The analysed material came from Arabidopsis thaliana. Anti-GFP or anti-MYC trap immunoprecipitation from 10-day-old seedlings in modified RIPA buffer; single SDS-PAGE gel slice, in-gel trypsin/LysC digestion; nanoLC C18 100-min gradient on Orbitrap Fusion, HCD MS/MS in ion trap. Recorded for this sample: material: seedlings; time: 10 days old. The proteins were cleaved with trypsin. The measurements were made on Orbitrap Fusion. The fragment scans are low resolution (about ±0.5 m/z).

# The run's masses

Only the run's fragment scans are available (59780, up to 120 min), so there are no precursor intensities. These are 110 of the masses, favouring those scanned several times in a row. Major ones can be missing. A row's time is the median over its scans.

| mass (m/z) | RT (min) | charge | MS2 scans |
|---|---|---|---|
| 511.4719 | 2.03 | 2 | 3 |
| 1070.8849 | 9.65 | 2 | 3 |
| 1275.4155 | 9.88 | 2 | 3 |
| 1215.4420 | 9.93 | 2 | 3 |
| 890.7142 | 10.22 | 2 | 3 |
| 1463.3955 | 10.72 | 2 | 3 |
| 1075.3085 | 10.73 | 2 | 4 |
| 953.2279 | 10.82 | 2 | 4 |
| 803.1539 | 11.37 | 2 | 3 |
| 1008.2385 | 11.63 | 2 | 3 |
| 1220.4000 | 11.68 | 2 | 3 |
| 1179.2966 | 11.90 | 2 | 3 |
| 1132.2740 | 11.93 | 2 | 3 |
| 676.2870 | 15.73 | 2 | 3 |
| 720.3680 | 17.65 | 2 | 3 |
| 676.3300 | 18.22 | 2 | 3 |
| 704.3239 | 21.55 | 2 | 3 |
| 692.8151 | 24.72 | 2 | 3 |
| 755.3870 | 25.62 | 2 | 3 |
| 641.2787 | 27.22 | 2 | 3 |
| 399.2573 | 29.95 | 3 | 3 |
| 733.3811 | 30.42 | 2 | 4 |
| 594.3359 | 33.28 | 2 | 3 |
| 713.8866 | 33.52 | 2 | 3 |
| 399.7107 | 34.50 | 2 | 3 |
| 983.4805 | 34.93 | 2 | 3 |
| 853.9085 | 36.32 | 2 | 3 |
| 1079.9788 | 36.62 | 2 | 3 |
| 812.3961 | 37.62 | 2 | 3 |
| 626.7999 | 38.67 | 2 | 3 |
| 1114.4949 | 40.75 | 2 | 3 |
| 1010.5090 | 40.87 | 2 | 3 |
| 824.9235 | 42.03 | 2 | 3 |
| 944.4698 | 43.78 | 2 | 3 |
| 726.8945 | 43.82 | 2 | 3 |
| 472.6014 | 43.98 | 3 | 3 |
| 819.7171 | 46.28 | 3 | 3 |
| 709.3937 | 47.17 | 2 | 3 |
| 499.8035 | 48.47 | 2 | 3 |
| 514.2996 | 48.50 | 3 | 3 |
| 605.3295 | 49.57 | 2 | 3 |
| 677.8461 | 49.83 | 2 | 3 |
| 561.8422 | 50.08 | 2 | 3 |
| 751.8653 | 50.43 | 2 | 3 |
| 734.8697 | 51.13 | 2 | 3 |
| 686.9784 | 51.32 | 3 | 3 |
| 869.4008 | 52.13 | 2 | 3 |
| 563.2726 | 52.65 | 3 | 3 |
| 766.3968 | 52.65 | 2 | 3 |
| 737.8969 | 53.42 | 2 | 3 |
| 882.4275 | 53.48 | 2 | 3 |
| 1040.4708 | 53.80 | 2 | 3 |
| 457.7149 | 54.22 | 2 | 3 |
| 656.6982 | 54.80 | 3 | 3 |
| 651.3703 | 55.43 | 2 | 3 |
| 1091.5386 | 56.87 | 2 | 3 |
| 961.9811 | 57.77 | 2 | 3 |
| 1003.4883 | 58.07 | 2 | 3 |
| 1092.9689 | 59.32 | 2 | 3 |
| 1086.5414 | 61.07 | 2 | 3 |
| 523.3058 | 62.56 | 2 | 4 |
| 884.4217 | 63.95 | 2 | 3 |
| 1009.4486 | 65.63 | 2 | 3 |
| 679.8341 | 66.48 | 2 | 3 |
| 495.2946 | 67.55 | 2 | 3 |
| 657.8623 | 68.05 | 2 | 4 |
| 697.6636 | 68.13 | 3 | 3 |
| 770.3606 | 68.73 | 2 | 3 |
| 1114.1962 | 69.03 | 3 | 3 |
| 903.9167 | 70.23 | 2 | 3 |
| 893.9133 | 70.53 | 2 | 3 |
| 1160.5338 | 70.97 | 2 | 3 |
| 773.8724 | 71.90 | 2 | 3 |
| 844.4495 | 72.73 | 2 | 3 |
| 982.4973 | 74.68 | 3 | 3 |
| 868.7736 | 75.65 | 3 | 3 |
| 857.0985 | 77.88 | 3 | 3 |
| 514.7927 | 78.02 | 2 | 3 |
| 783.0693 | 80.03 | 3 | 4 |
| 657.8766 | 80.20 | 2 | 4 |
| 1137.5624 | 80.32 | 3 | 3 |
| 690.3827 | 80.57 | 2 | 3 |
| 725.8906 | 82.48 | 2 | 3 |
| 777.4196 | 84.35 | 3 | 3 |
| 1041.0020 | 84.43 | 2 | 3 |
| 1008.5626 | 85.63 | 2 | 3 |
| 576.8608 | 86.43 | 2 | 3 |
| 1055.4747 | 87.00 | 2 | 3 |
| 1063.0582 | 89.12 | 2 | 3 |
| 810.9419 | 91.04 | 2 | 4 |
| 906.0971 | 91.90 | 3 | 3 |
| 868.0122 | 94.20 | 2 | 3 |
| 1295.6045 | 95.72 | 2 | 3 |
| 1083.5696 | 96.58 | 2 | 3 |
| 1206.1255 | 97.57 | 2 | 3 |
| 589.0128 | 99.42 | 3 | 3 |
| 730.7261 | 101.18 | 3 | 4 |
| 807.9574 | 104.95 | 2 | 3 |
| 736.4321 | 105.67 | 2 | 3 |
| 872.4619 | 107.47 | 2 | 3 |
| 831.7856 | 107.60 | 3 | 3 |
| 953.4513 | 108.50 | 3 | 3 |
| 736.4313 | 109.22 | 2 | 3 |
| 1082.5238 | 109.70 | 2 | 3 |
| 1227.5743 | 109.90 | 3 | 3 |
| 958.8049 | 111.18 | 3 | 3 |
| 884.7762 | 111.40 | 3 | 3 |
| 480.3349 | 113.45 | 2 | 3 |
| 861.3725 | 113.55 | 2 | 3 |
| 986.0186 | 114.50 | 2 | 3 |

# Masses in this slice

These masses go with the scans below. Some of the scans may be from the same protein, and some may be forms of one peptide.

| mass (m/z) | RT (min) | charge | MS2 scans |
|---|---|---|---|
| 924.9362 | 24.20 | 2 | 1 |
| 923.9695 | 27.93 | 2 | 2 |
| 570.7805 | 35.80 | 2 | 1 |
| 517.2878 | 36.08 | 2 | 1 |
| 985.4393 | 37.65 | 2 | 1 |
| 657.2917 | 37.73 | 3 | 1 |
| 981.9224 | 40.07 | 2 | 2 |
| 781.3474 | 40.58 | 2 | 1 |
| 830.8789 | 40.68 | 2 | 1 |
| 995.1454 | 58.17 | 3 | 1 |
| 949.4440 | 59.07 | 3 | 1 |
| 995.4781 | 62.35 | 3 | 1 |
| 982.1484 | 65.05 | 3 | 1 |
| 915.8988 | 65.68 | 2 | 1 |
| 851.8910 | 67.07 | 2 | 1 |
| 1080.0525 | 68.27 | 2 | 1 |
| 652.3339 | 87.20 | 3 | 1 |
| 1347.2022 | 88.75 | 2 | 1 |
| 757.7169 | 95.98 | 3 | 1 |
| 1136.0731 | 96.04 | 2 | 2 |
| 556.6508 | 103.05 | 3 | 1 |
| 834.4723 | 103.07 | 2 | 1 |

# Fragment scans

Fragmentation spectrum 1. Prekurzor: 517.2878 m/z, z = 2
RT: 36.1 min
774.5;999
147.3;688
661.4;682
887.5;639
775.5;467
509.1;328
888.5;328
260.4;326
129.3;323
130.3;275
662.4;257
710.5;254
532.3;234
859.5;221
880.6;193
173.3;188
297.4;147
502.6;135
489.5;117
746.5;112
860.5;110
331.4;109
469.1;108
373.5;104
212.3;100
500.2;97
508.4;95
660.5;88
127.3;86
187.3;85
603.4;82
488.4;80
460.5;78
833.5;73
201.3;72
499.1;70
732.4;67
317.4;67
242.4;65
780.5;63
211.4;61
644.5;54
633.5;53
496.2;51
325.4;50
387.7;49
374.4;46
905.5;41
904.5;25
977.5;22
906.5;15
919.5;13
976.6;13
Top hit: no peptide assigned

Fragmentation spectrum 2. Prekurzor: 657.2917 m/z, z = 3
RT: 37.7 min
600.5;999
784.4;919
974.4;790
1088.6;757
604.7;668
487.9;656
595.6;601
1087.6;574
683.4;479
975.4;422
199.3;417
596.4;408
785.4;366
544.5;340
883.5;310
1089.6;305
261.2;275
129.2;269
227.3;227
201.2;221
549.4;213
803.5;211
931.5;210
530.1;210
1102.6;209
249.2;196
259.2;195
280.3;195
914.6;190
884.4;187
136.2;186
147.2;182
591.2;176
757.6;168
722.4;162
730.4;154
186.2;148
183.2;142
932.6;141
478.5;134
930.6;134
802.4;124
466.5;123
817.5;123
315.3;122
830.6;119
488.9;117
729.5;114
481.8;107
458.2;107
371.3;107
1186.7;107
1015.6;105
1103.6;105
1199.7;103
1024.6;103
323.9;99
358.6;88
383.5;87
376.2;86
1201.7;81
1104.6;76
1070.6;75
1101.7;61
Top hit: C(+57.02)FAAHEEEIVTSGYDNK
Posterior probability: 99%
Labelled peaks:
| m/z | ion |
|---|---|
| 129.2 | y1-H2O |
| 136.2 | imm. Y |
| 147.2 | y1 |
| 261.2 | y2 |
| 280.3 | a2 |
| 376.2 | y3 |
| 487.9 | b8^2 |
| 544.5 | b9^2 |
| 683.4 | y6 |
| 784.4 | y7 |
| 785.4 | y7 iso1 |
| 883.5 | y8 |
| 884.4 | y8 iso1 |
| 974.4 | b8 |
| 975.4 | b8 iso1 |
| 1087.6 | b9 |
| 1186.7 | b10 |

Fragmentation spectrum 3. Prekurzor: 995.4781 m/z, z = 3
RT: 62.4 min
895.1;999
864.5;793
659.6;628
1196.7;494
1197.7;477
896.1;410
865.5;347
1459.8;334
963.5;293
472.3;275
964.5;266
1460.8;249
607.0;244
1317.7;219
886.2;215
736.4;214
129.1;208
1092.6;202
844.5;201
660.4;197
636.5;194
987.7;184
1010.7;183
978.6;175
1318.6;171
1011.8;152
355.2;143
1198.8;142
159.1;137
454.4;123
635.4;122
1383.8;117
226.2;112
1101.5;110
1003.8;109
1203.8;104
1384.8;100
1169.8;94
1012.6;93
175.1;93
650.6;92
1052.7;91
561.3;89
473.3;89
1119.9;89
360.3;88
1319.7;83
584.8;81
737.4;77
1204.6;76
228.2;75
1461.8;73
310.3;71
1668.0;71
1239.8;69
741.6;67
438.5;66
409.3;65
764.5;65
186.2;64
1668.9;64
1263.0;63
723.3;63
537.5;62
Top hit: KVPIVVSETGWPSN(+0.98)GDPQEVGATC(+57.02)DNAR
Posterior probability: 85%
Other possibilities: none of these 15%
Labelled peaks:
| m/z | ion |
|---|---|
| 159.1 | imm. W |
| 175.1 | y1 |
| 360.3 | y3 |
| 438.5 | b4 |
| 537.5 | b5 |
| 635.4 | y5 |
| 636.5 | b6 |
| 659.6 | y12^2 |
| 736.4 | y6 |
| 737.4 | y6 iso1 |
| 864.5 | y8 |
| 865.5 | y8 iso1 |
| 886.2 | y17-H2O^2 |
| 895.1 | y17^2 |
| 963.5 | y9 |
| 1010.7 | b10 |
| 1092.6 | y10 |
| 1196.7 | b11 |
| 1317.7 | y12 |
| 1318.6 | y12 iso1 |
| 1668.0 | b16 |
| 1668.9 | b16 iso1 |

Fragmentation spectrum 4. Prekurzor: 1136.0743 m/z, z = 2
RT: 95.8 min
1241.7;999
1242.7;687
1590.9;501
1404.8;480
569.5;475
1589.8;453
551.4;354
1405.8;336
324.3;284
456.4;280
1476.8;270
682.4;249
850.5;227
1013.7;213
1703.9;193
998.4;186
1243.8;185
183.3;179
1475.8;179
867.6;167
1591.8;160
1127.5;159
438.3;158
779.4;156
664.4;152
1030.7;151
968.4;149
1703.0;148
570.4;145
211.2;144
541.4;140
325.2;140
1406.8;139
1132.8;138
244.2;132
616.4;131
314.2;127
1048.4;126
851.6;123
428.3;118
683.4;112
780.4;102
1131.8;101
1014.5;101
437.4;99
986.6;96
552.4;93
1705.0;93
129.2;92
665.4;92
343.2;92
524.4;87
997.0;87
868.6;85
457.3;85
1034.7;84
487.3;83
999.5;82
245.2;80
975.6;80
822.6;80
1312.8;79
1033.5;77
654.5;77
Top hit: TGSPILINAYPFFAYEENPK
Posterior probability: 99%
Labelled peaks:
| m/z | ion |
|---|---|
| 129.2 | y1-H2O |
| 244.2 | y2 |
| 343.2 | b4 |
| 428.3 | a5 |
| 438.3 | b5-H2O |
| 456.4 | b5 |
| 457.3 | b5 iso1 |
| 487.3 | y4 |
| 541.4 | a6 |
| 551.4 | b6-H2O |
| 552.4 | b6-H2O iso1 |
| 569.5 | b6 |
| 570.4 | b6 iso1 |
| 616.4 | y5 |
| 654.5 | a7 |
| 664.4 | b7-H2O |
| 682.4 | b7 |
| 683.4 | b7 iso1 |
| 779.4 | y6 |
| 780.4 | y6 iso1 |
| 850.5 | y7 or b9-NH3 |
| 867.6 | b9 |
| 868.6 | b9 iso1 |
| 1013.7 | b10-NH3 or y17^2 |
| 1030.7 | b10 |
| 1241.7 | y10 |
| 1242.7 | y10 iso1 |
| 1404.8 | y11 |
| 1405.8 | y11 iso1 |
| 1475.8 | y12 |
| 1589.8 | y13 |
| 1590.9 | y13 iso1 |
| 1703.0 | y14 |
| 1703.9 | y14 iso1 |

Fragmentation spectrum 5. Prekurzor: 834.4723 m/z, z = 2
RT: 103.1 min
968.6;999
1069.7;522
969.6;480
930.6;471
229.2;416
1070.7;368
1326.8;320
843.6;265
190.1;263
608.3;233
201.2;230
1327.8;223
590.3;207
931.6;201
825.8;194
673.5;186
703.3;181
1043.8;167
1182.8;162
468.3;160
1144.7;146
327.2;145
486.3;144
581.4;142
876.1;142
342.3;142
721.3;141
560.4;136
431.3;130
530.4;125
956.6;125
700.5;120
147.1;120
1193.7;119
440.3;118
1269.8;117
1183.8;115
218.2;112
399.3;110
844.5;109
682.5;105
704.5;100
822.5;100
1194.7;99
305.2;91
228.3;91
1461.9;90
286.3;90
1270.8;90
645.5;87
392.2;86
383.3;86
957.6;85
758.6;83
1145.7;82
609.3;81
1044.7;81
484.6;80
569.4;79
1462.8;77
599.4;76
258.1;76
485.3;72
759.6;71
Top hit: DLLGSLTPILDFHVK
Posterior probability: 99%
Labelled peaks:
| m/z | ion |
|---|---|
| 147.1 | y1 |
| 201.2 | a2 |
| 228.3 | y2-H2O |
| 229.2 | b2 |
| 342.3 | b3 |
| 383.3 | y3 |
| 399.3 | b4 |
| 468.3 | b5-H2O |
| 486.3 | b5 |
| 530.4 | y4 |
| 581.4 | b6-H2O |
| 599.4 | b6 |
| 645.5 | y5 |
| 682.5 | b7-H2O |
| 700.5 | b7 |
| 758.6 | y6 |
| 825.8 | precursor-H2O^2 |
| 968.6 | y8 |
| 969.6 | y8 iso1 |
| 1069.7 | y9 |
| 1070.7 | y9 iso1 |
| 1182.8 | y10 |
| 1183.8 | y10 iso1 |
| 1269.8 | y11 |
| 1270.8 | y11 iso1 |
| 1326.8 | y12 |
| 1327.8 | y12 iso1 |

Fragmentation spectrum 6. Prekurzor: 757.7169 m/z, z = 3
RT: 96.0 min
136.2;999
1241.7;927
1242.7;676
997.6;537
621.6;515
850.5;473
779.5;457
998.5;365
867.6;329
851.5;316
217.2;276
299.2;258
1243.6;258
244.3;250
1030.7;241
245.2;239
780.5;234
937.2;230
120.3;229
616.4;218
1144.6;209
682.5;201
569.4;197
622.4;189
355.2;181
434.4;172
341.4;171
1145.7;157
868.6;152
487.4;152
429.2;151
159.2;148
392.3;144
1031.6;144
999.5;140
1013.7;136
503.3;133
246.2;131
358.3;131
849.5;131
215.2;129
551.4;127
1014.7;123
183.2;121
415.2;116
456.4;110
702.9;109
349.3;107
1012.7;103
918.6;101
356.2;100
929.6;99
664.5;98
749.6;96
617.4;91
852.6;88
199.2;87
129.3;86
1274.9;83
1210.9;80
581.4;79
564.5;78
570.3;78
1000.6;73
Same neutral mass as scan 4, at another charge and at about the same time. Recurring here: scan 4's b7, b9, b10, y2, y4, y5, y6 and y10.
Top hit: TGSPILINAYPFFAYEENPK
Posterior probability: 99%
Labelled peaks:
| m/z | ion |
|---|---|
| 129.3 | y1-H2O |
| 136.2 | imm. Y |
| 159.2 | b2 |
| 244.3 | y2 |
| 358.3 | y3 |
| 456.4 | b5 |
| 487.4 | y4 |
| 551.4 | b6-H2O |
| 564.5 | b11^2 |
| 569.4 | b6 |
| 570.3 | b6 iso1 |
| 616.4 | y5 |
| 617.4 | y5 iso1 |
| 621.6 | y10^2 |
| 664.5 | b7-H2O |
| 682.5 | b7 |
| 702.9 | y11^2 |
| 779.5 | y6 |
| 780.5 | y6 iso1 |
| 849.5 | b9-H2O |
| 850.5 | y7 |
| 851.5 | y7 iso1 |
| 867.6 | b9 |
| 868.6 | b9 iso1 |
| 997.6 | y8 |
| 998.5 | y8 iso1 |
| 1013.7 | y17^2 |
| 1030.7 | b10 |
| 1031.6 | b10 iso1 |
| 1144.6 | y9 |
| 1145.7 | y9 iso1 |
| 1241.7 | y10 |
| 1242.7 | y10 iso1 |
| 1274.9 | b12 |

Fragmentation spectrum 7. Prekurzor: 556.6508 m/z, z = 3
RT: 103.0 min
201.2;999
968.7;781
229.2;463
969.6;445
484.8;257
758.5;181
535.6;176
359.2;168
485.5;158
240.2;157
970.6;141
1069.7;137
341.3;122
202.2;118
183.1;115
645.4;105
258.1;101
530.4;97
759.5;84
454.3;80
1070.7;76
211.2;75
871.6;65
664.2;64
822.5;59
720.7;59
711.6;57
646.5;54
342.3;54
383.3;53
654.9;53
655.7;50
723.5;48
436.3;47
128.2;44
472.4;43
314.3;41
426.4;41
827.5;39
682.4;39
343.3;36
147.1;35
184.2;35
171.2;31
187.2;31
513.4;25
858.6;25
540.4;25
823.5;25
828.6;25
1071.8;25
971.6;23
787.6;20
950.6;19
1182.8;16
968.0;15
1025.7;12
Same neutral mass as scan 5, in a different charge state and at about the same time. The peaks in common include that scan's y1, y3, y4, y5, y6, y8, y9 and y10.
Top hit: DLLGSLTPILDFHVK
Posterior probability: 99%
Labelled peaks:
| m/z | ion |
|---|---|
| 147.1 | y1 |
| 201.2 | a2 |
| 211.2 | b2-H2O |
| 229.2 | b2 |
| 314.3 | a3 |
| 383.3 | y3 |
| 436.3 | y7^2 |
| 484.8 | y8^2 |
| 513.4 | y4-NH3 |
| 530.4 | y4 |
| 535.6 | y9^2 |
| 645.4 | y5 |
| 646.5 | y5 iso1 |
| 664.2 | y12^2 |
| 682.4 | b7-H2O |
| 711.6 | y13-H2O^2 |
| 720.7 | y13^2 |
| 758.5 | y6 |
| 759.5 | y6 iso1 |
| 871.6 | y7 |
| 968.7 | y8 |
| 969.6 | y8 iso1 |
| 1069.7 | y9 |
| 1070.7 | y9 iso1 |
| 1182.8 | y10 |

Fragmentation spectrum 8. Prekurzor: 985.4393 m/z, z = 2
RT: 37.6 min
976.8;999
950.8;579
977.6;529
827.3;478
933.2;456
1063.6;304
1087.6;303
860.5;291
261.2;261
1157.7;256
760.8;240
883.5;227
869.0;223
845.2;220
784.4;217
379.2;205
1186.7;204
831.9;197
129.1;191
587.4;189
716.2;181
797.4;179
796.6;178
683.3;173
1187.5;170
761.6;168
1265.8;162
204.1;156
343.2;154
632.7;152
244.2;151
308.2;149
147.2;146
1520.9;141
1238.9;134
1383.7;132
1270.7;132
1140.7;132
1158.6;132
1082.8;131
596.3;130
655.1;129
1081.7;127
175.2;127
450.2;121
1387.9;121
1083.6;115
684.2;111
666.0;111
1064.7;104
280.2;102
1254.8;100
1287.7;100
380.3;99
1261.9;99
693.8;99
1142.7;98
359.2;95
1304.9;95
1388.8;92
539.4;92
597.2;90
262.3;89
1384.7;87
The same neutral mass as scan 2, at another charge and at about the same time. Shared peaks include that scan's b9, b10, y1, y2, y6, y7 and y8.
Top hit: C(+57.02)FAAHEEEIVTSGYDNK
Posterior probability: 90%
Labelled peaks:
| m/z | ion |
|---|---|
| 129.1 | y1-H2O |
| 147.2 | y1 |
| 244.2 | y2-NH3 |
| 261.2 | y2 |
| 280.2 | a2 |
| 308.2 | b2 |
| 359.2 | y3-NH3 |
| 379.2 | b3 |
| 450.2 | b4 |
| 539.4 | y4 |
| 587.4 | b5 |
| 596.3 | y5 |
| 683.3 | y6 |
| 716.2 | b6 |
| 760.8 | y13^2 |
| 784.4 | y7 |
| 796.6 | y14^2 |
| 827.3 | b7-H2O |
| 831.9 | y15^2 |
| 845.2 | b7 |
| 883.5 | y8 |
| 976.8 | precursor-H2O^2 |
| 1087.6 | b9 |
| 1186.7 | b10 |
| 1187.5 | b10 iso1 |
| 1254.8 | y11 |
| 1287.7 | b11 |
| 1383.7 | y12 |
| 1384.7 | y12 iso1 |
| 1520.9 | y13 |

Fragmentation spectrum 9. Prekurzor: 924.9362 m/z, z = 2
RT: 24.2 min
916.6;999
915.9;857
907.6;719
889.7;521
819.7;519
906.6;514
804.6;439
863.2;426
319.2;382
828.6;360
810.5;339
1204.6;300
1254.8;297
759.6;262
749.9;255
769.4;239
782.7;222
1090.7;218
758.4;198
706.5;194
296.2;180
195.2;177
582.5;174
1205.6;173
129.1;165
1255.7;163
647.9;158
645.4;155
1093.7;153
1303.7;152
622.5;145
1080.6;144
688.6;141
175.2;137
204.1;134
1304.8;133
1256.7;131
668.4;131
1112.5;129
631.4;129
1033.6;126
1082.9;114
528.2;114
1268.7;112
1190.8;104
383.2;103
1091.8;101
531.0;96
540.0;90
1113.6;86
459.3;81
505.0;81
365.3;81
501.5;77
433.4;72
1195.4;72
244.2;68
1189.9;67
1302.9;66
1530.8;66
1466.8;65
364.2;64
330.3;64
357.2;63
Top hit: GHTSYVNHAIFTSDGSR
Posterior probability: 98%
Labelled peaks:
| m/z | ion |
|---|---|
| 175.2 | y1 |
| 195.2 | b2 |
| 244.2 | y2-H2O |
| 296.2 | b3 |
| 319.2 | y3 |
| 365.3 | b4-H2O |
| 383.2 | b4 |
| 528.2 | b5-H2O |
| 622.5 | y6 |
| 645.4 | b6 |
| 759.6 | b7 |
| 769.4 | y7 |
| 915.9 | precursor-H2O^2 |
| 1080.6 | b10 |
| 1090.7 | y10 |
| 1091.8 | y10 iso1 |
| 1204.6 | y11 |
| 1205.6 | y11 iso1 |
| 1303.7 | y12 |
| 1304.8 | y12 iso1 |
| 1466.8 | y13 |
| 1530.8 | b14 |

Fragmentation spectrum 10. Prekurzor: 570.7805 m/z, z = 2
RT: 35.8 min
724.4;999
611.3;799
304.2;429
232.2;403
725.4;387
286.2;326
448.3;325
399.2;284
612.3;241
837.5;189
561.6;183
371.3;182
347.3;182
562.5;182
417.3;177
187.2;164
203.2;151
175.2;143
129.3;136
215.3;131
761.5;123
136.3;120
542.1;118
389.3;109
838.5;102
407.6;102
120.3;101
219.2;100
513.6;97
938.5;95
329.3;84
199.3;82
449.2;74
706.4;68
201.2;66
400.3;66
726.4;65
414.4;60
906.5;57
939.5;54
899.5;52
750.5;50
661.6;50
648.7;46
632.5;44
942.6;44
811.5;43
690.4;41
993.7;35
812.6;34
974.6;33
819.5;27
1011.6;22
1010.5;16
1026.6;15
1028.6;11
Top hit: SDTILYTN(+0.98)GR
Posterior probability: 99%
Labelled peaks:
| m/z | ion |
|---|---|
| 136.3 | imm. Y |
| 175.2 | y1 |
| 203.2 | b2 |
| 215.3 | y2-NH3 |
| 232.2 | y2 |
| 286.2 | b3-H2O |
| 304.2 | b3 |
| 329.3 | y3-H2O |
| 347.3 | y3 |
| 389.3 | a4 |
| 399.2 | b4-H2O |
| 417.3 | b4 |
| 448.3 | y4 |
| 449.2 | y4 iso1 |
| 611.3 | y5 |
| 612.3 | y5 iso1 |
| 706.4 | y6-H2O |
| 724.4 | y6 |
| 725.4 | y6 iso1 |
| 819.5 | y7-H2O |
| 837.5 | y7 |
| 838.5 | y7 iso1 |
| 938.5 | y8 |
| 939.5 | y8 iso1 |

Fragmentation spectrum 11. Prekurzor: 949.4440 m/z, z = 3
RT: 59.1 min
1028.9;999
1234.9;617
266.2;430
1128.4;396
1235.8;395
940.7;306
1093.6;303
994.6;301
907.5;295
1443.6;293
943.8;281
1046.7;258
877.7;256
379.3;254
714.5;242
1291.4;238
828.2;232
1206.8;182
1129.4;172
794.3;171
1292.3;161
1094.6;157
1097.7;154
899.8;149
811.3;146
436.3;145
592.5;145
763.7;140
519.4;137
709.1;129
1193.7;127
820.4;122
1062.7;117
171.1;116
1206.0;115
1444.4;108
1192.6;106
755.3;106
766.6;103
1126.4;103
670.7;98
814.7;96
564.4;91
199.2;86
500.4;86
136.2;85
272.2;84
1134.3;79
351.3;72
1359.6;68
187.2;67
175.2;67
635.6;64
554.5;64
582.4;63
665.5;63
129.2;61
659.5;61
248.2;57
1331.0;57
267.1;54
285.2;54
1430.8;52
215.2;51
Top hit: GAHLGGVYGLGFADDSHVVSSGEDAC(+57.02)IR
Posterior probability: 99%
Labelled peaks:
| m/z | ion |
|---|---|
| 129.2 | b2 |
| 136.2 | imm. Y |
| 175.2 | y1 |
| 248.2 | b3-H2O |
| 266.2 | b3 |
| 351.3 | a4 |
| 379.3 | b4 |
| 436.3 | b5 |
| 519.4 | y4 |
| 564.4 | a7 |
| 592.5 | b7 |
| 665.5 | y12^2 |
| 709.1 | y13^2 |
| 755.3 | b8 |
| 766.6 | y14^2 |
| 820.4 | y7 |
| 828.2 | b17^2 |
| 877.7 | b18^2 |
| 907.5 | y8 |
| 943.8 | precursor-H2O^3 |
| 994.6 | y9 |
| 1046.7 | y20^2 |
| 1093.6 | y10 |
| 1094.6 | y10 iso1 |
| 1128.4 | y21^2 |
| 1192.6 | y11 |
| 1206.0 | y23^2 |
| 1234.9 | y24^2 |
| 1291.4 | y25^2 |
| 1359.6 | y26^2 |
| 1430.8 | b15 |

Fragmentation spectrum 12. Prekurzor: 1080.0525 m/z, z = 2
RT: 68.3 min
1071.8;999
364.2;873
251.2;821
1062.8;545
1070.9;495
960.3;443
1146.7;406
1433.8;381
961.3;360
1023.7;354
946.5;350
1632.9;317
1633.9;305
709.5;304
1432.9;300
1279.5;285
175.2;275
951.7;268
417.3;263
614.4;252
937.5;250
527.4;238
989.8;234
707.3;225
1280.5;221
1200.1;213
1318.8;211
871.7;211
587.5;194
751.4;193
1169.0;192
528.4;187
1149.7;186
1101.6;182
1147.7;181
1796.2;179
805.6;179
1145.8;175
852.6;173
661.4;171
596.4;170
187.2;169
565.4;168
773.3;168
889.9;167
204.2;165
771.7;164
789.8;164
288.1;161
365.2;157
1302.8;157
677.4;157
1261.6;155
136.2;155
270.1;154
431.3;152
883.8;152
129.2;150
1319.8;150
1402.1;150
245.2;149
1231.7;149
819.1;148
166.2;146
Top hit: LHLYSINGDSLTEEAVLER
Posterior probability: 99%
Labelled peaks:
| m/z | ion |
|---|---|
| 136.2 | imm. Y |
| 175.2 | y1 |
| 251.2 | b2 |
| 364.2 | b3 |
| 365.2 | b3 iso1 |
| 417.3 | y3 |
| 527.4 | b4 |
| 587.5 | y5 |
| 596.4 | b5-H2O |
| 614.4 | b5 |
| 709.5 | b6-H2O |
| 946.5 | y8 |
| 1023.7 | y18^2 |
| 1070.9 | precursor-H2O^2 |
| 1146.7 | y10 |
| 1147.7 | y10 iso1 |
| 1261.6 | y11 |
| 1318.8 | y12 |
| 1319.8 | y12 iso1 |
| 1432.9 | y13 |
| 1632.9 | y15 |
| 1633.9 | y15 iso1 |

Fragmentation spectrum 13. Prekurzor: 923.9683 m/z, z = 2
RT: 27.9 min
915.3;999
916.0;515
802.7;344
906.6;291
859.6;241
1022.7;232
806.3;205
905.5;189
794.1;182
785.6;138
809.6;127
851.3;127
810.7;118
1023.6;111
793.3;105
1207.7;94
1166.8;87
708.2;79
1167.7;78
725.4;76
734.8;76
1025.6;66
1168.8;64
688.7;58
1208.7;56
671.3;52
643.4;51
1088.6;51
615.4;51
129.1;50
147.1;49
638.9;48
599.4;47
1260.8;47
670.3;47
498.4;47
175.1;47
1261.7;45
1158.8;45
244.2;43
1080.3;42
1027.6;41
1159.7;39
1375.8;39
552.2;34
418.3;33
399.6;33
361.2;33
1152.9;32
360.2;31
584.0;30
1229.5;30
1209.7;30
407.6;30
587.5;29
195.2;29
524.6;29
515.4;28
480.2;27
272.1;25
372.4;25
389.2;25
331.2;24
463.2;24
Top hit: QDVEDTHPNVLTHTIK
Posterior probability: 99%
Labelled peaks:
| m/z | ion |
|---|---|
| 129.1 | y1-H2O |
| 147.1 | y1 |
| 244.2 | b2 |
| 361.2 | y3 |
| 480.2 | y4-H2O |
| 498.4 | y4 |
| 599.4 | y5 |
| 670.3 | b6-H2O |
| 671.3 | b6-NH3 |
| 785.6 | b14-H2O^2 |
| 802.7 | y14^2 |
| 905.5 | b8-NH3 |
| 915.3 | precursor-H2O^2 |
| 1022.7 | y9 |
| 1023.6 | y9 iso1 |
| 1260.8 | y11 |
| 1261.7 | y11 iso1 |
| 1375.8 | y12 |

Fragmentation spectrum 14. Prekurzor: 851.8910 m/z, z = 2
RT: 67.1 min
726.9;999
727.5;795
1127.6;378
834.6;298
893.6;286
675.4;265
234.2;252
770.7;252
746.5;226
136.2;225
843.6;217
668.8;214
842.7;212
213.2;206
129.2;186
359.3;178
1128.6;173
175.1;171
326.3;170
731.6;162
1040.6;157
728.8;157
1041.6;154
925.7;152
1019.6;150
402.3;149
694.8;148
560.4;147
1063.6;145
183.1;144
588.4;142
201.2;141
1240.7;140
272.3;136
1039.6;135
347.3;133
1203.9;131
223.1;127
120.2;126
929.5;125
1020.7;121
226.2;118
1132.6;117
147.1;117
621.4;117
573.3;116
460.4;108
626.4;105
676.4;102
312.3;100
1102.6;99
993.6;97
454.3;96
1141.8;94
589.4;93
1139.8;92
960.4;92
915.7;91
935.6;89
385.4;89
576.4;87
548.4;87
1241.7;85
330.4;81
Top hit: YSPDLSM(+15.99)FASADLNR
Posterior probability: 99%
Labelled peaks:
| m/z | ion |
|---|---|
| 120.2 | imm. F |
| 175.1 | y1 |
| 223.1 | a2 |
| 385.4 | y3-NH3 |
| 402.3 | y3 |
| 548.4 | a5 |
| 576.4 | b5 |
| 588.4 | y5 |
| 675.4 | y6 |
| 676.4 | y6 iso1 |
| 726.9 | y13^2 |
| 746.5 | y7 |
| 893.6 | y8 |
| 929.5 | a8 |
| 1040.6 | y9 |
| 1127.6 | y10 |
| 1128.6 | y10 iso1 |
| 1240.7 | y11 |
| 1241.7 | y11 iso1 |

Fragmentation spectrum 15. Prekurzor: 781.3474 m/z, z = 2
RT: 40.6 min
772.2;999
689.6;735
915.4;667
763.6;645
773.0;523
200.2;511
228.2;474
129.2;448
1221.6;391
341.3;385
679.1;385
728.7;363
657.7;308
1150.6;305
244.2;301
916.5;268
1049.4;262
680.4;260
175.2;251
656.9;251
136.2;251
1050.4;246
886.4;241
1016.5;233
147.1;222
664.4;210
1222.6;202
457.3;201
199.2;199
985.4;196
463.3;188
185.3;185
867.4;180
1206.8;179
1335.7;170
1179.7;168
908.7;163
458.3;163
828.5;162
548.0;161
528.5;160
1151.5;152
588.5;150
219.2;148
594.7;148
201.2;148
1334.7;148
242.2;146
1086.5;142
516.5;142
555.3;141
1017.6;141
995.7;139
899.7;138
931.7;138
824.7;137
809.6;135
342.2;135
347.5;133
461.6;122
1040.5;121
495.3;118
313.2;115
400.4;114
Top hit: NLLATYSEDC(+57.02)TM(+15.99)K
Posterior probability: 99%
Labelled peaks:
| m/z | ion |
|---|---|
| 129.2 | y1-H2O |
| 136.2 | imm. Y |
| 147.1 | y1 |
| 200.2 | a2 |
| 228.2 | b2 |
| 313.2 | a3 |
| 341.3 | b3 |
| 400.4 | y6^2 |
| 495.3 | b5-H2O |
| 555.3 | y4 |
| 763.6 | b7 |
| 772.2 | precursor-H2O^2 |
| 886.4 | y7 |
| 1049.4 | y8 |
| 1150.6 | y9 |
| 1151.5 | y9 iso1 |
| 1221.6 | y10 |
| 1222.6 | y10 iso1 |
| 1334.7 | y11 |

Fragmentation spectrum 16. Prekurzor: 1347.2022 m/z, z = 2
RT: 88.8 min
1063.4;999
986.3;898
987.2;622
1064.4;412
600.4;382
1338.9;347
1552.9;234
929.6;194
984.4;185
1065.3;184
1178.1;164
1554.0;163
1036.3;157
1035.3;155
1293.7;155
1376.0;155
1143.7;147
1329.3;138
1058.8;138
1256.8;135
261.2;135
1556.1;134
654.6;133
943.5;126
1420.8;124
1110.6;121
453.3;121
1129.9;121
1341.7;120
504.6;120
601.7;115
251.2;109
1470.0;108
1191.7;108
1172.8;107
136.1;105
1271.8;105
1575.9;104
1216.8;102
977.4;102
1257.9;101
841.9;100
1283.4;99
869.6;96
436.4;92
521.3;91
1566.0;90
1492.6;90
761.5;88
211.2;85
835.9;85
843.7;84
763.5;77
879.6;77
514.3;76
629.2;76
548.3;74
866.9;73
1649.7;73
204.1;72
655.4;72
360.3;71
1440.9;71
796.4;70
Top hit: unidentified

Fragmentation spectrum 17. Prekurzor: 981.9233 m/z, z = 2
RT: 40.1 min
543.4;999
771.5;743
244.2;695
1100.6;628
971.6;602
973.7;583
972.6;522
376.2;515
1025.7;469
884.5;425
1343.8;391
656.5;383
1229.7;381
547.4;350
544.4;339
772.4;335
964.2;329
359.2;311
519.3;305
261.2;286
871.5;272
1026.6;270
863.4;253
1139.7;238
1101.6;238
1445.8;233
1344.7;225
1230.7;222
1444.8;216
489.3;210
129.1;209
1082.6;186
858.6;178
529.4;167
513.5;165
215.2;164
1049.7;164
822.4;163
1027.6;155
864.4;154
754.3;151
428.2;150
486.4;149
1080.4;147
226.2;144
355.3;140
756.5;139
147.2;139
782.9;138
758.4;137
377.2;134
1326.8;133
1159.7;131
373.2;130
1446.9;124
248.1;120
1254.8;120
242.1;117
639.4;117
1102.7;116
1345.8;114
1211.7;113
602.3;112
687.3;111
Top hit: DDQC(+57.02)TNEESIDIGNQPK
Posterior probability: 99%
Labelled peaks:
| m/z | ion |
|---|---|
| 129.1 | y1-H2O |
| 147.2 | y1 |
| 226.2 | y2-H2O |
| 244.2 | y2 |
| 355.3 | y3-NH3 |
| 359.2 | b3 |
| 486.4 | y4 |
| 519.3 | b4 |
| 543.4 | y5 |
| 544.4 | y5 iso1 |
| 602.3 | b5-H2O |
| 639.4 | y6-NH3 |
| 656.5 | y6 |
| 771.5 | y7 |
| 772.4 | y7 iso1 |
| 863.4 | b7 |
| 864.4 | b7 iso1 |
| 884.5 | y8 |
| 971.6 | y9 |
| 1082.6 | y10-H2O |
| 1100.6 | y10 |
| 1101.6 | y10 iso1 |
| 1211.7 | y11-H2O |
| 1229.7 | y11 |
| 1230.7 | y11 iso1 |
| 1326.8 | y12-NH3 |
| 1343.8 | y12 |
| 1344.7 | y12 iso1 |
| 1444.8 | y13 |
| 1445.8 | y13 iso1 |

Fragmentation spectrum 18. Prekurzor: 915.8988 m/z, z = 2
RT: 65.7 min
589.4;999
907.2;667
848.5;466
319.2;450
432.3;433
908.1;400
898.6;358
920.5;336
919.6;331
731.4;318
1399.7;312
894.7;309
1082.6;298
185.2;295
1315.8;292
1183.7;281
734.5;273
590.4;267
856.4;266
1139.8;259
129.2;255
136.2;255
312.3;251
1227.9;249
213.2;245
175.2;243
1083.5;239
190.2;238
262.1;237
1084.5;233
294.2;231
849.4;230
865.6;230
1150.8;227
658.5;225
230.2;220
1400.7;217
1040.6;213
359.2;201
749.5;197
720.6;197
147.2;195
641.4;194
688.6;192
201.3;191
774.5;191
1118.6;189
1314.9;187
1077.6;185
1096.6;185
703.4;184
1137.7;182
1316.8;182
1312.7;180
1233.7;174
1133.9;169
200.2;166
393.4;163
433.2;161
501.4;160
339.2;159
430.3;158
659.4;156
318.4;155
Top hit: (+42.01)-M(+15.99)ELSETYAC(+57.02)VPSTER
Posterior probability: 99%
Labelled peaks:
| m/z | ion |
|---|---|
| 136.2 | imm. Y |
| 175.2 | y1 |
| 190.2 | b1 |
| 319.2 | b2 |
| 432.3 | b3 |
| 433.2 | b3 iso1 |
| 501.4 | b4-H2O |
| 589.4 | y5 |
| 590.4 | y5 iso1 |
| 688.6 | y6 |
| 731.4 | b6-H2O |
| 749.5 | b6 |
| 848.5 | y7 |
| 849.4 | y7 iso1 |
| 907.2 | precursor-H2O^2 |
| 919.6 | y8 |
| 1082.6 | y9 |
| 1083.5 | y9 iso1 |
| 1183.7 | y10 |
| 1312.7 | y11 |
| 1399.7 | y12 |
| 1400.7 | y12 iso1 |

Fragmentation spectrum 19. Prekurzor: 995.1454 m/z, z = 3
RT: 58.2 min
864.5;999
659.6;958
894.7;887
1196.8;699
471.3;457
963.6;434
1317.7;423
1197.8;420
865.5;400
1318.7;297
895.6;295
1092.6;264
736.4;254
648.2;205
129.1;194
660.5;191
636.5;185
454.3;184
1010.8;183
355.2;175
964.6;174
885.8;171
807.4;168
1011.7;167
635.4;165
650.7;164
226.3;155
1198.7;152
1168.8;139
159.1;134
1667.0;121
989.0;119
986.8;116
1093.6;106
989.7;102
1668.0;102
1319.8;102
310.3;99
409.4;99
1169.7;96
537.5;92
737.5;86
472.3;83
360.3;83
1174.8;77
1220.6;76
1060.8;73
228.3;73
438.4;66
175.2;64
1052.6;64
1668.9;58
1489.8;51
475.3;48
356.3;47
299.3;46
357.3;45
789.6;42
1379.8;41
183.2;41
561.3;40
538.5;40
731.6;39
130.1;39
Compared with scan 3, the neutral mass is about 1.00 Da lighter. The peaks in common include that scan's y5, y6, y8, y9, y10, y12, y12^2 and y17^2.
Top hit: KVPIVVSETGWPSNGDPQEVGATC(+57.02)DNAR
Posterior probability: 99%
Labelled peaks:
| m/z | ion |
|---|---|
| 159.1 | imm. W |
| 175.2 | y1 |
| 360.3 | y3 |
| 438.4 | b4 |
| 475.3 | y4 |
| 537.5 | b5 |
| 538.5 | b5 iso1 |
| 635.4 | y5 |
| 636.5 | b6 |
| 659.6 | y12^2 |
| 736.4 | y6 |
| 737.5 | y6 iso1 |
| 807.4 | y7 |
| 864.5 | y8 |
| 865.5 | y8 iso1 |
| 894.7 | y17^2 |
| 963.6 | y9 |
| 964.6 | y9 iso1 |
| 1010.8 | b10 |
| 1060.8 | b20^2 |
| 1092.6 | y10 |
| 1093.6 | y10 iso1 |
| 1168.8 | a11 |
| 1174.8 | y22^2 |
| 1196.8 | b11 |
| 1197.8 | b11 iso1 |
| 1220.6 | y11 |
| 1317.7 | y12 |
| 1318.7 | y12 iso1 |
| 1489.8 | y14 |
| 1667.0 | b16 |
| 1668.0 | b16 iso1 |

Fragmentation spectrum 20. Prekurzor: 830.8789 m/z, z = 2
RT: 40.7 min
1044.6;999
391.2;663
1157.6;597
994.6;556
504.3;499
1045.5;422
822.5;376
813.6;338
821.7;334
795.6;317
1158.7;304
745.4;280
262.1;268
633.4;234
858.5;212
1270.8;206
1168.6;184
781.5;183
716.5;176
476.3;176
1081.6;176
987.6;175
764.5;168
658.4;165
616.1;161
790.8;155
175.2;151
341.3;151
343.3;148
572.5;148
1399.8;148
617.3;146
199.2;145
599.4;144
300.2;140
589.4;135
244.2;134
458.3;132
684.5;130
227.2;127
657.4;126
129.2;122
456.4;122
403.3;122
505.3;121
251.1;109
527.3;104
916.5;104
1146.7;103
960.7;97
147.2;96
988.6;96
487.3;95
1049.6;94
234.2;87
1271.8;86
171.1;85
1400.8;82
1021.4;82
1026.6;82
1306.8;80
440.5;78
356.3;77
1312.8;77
Top hit: TC(+57.02)EILGELSSDDGHK
Posterior probability: 99%
Labelled peaks:
| m/z | ion |
|---|---|
| 129.2 | y1-H2O |
| 147.2 | y1 |
| 234.2 | a2 |
| 244.2 | b2-H2O |
| 262.1 | b2 |
| 341.3 | y3 |
| 391.2 | b3 |
| 456.4 | y4 |
| 476.3 | a4 |
| 504.3 | b4 |
| 505.3 | b4 iso1 |
| 589.4 | a5 |
| 599.4 | b5-H2O |
| 658.4 | y6 |
| 745.4 | y7 |
| 821.7 | precursor-H2O^2 |
| 858.5 | y8 |
| 916.5 | b8 |
| 987.6 | y9 |
| 988.6 | y9 iso1 |
| 1044.6 | y10 |
| 1045.5 | y10 iso1 |
| 1157.6 | y11 |
| 1158.7 | y11 iso1 |
| 1270.8 | y12 |
| 1271.8 | y12 iso1 |
| 1399.8 | y13 |
| 1400.8 | y13 iso1 |

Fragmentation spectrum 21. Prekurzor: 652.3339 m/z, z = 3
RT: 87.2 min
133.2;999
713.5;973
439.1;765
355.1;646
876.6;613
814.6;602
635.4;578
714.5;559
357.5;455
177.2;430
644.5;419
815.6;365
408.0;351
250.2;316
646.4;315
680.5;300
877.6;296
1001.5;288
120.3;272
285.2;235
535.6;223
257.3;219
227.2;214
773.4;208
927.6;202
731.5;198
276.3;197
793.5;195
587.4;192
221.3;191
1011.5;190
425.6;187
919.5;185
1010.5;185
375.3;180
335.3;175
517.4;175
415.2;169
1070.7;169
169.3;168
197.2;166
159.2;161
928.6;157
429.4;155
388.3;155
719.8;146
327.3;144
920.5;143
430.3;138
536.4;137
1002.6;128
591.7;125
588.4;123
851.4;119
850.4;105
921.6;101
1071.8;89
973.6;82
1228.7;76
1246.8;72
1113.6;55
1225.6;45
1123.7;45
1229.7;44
Top hit: NYGLFNPDGTPVYSLGIK
Posterior probability: 99%
Labelled peaks:
| m/z | ion |
|---|---|
| 120.3 | imm. F |
| 250.2 | a2 |
| 335.3 | b3 |
| 439.1 | y8^2 |
| 517.4 | y5 |
| 646.4 | precursor-H2O^3 |
| 680.5 | y6 |
| 719.8 | b13^2 |
| 876.6 | y8 |
| 877.6 | y8 iso1 |
| 1228.7 | y12-H2O |
| 1246.8 | y12 |

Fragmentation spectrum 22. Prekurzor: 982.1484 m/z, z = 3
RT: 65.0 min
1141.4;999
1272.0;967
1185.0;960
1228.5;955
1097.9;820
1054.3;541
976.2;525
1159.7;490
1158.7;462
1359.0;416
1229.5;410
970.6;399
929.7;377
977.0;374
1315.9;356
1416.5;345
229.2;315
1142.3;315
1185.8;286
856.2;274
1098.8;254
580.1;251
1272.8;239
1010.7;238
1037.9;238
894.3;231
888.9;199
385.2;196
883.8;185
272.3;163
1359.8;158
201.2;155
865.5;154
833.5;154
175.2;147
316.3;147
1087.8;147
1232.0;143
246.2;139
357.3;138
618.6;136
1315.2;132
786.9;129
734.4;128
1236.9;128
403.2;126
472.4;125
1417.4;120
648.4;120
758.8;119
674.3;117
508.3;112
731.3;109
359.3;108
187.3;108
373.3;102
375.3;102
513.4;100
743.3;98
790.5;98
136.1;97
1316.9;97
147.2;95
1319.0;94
Top hit: IDSSSSSSSSDSTSLGIREPVYEVVEVK
Posterior probability: 99%
Labelled peaks:
| m/z | ion |
|---|---|
| 136.1 | imm. Y |
| 147.2 | y1 |
| 201.2 | a2 |
| 229.2 | b2 |
| 246.2 | y2 |
| 316.3 | b3 |
| 357.3 | y3-H2O |
| 375.3 | y3 |
| 385.2 | b4-H2O |
| 403.2 | b4 |
| 472.4 | b5-H2O |
| 674.3 | y18^3 or y11^2 |
| 734.4 | b16-H2O^2 or b8-NH3 |
| 743.3 | b16^2 |
| 865.5 | y7 |
| 976.2 | precursor-H2O^3 |
| 1010.7 | y18^2 |
| 1054.3 | y19^2 |
| 1097.9 | y20^2 |
| 1141.4 | y21^2 |
| 1185.0 | y22^2 |
| 1228.5 | b13 or y23^2 |
| 1272.0 | y24^2 |
| 1315.2 | y25^2 |
| 1359.0 | y26^2 |
| 1416.5 | y27^2 |

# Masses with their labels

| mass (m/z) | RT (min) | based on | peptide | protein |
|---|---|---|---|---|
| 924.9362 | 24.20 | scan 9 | GHTSYVNHAIFTSDGSR | SMU1 |
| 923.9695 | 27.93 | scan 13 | QDVEDTHPNVLTHTIK | SMU1 |
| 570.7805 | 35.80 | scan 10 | SDTILYTN(+0.98)GR | AIP1-2 |
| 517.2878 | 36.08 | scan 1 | unassigned | - |
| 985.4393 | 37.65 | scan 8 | C(+57.02)FAAHEEEIVTSGYDNK | AIP1-2 |
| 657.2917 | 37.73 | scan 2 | C(+57.02)FAAHEEEIVTSGYDNK | AIP1-2 |
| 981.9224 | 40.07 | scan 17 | DDQC(+57.02)TNEESIDIGNQPK | AIP1-2 |
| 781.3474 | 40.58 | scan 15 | NLLATYSEDC(+57.02)TM(+15.99)K | SMU1 |
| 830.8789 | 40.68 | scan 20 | TC(+57.02)EILGELSSDDGHK | AIP1-2 |
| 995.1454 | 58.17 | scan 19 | KVPIVVSETGWPSNGDPQEVGATC(+57.02)DNAR | At5g42100 |
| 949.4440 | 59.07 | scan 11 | GAHLGGVYGLGFADDSHVVSSGEDAC(+57.02)IR | AIP1-2 |
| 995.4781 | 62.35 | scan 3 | KVPIVVSETGWPSN(+0.98)GDPQEVGATC(+57.02)DNAR | At5g42100 |
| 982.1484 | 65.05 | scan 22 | IDSSSSSSSSDSTSLGIREPVYEVVEVK | MRS2-11 |
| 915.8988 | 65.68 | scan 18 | (+42.01)-M(+15.99)ELSETYAC(+57.02)VPSTER | AIP1-2 |
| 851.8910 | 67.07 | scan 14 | YSPDLSM(+15.99)FASADLNR | AIP1-2 |
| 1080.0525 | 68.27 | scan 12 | LHLYSINGDSLTEEAVLER | AIP1-2 |
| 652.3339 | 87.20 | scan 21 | NYGLFNPDGTPVYSLGIK | At5g42100 |
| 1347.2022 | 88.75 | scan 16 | unassigned | - |
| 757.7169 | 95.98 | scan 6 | TGSPILINAYPFFAYEENPK | At5g42100 |
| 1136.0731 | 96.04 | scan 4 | TGSPILINAYPFFAYEENPK | At5g42100 |
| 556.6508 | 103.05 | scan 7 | DLLGSLTPILDFHVK | At5g42100 |
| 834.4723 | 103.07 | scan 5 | DLLGSLTPILDFHVK | At5g42100 |

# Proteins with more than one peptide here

- Scans 2, 8, 10, 11, 12, 14, 17, 18 and 20: 8 peptides of Actin-interacting protein 1-2 (AIP1-2, Q9LV35). These scans cover residues 1-15, 27-36, 218-232, 372-388, 396-412, 471-489, 499-513 and 575-602 of its 609 residues.
- Scans 3, 4, 5, 6, 7, 19 and 21: 4 peptides of Glucan endo-1,3-beta-glucosidase 10 (At5g42100, Q9FHX5). These scans cover residues 177-211, 259-286 and 332-349 of its 425 residues.
- Scans 9, 13 and 15: 3 peptides of Suppressor of mec-8 and unc-52 protein homolog 1 (SMU1, Q8W117). These scans cover residues 194-209, 345-361 and 495-507 of its 511 residues.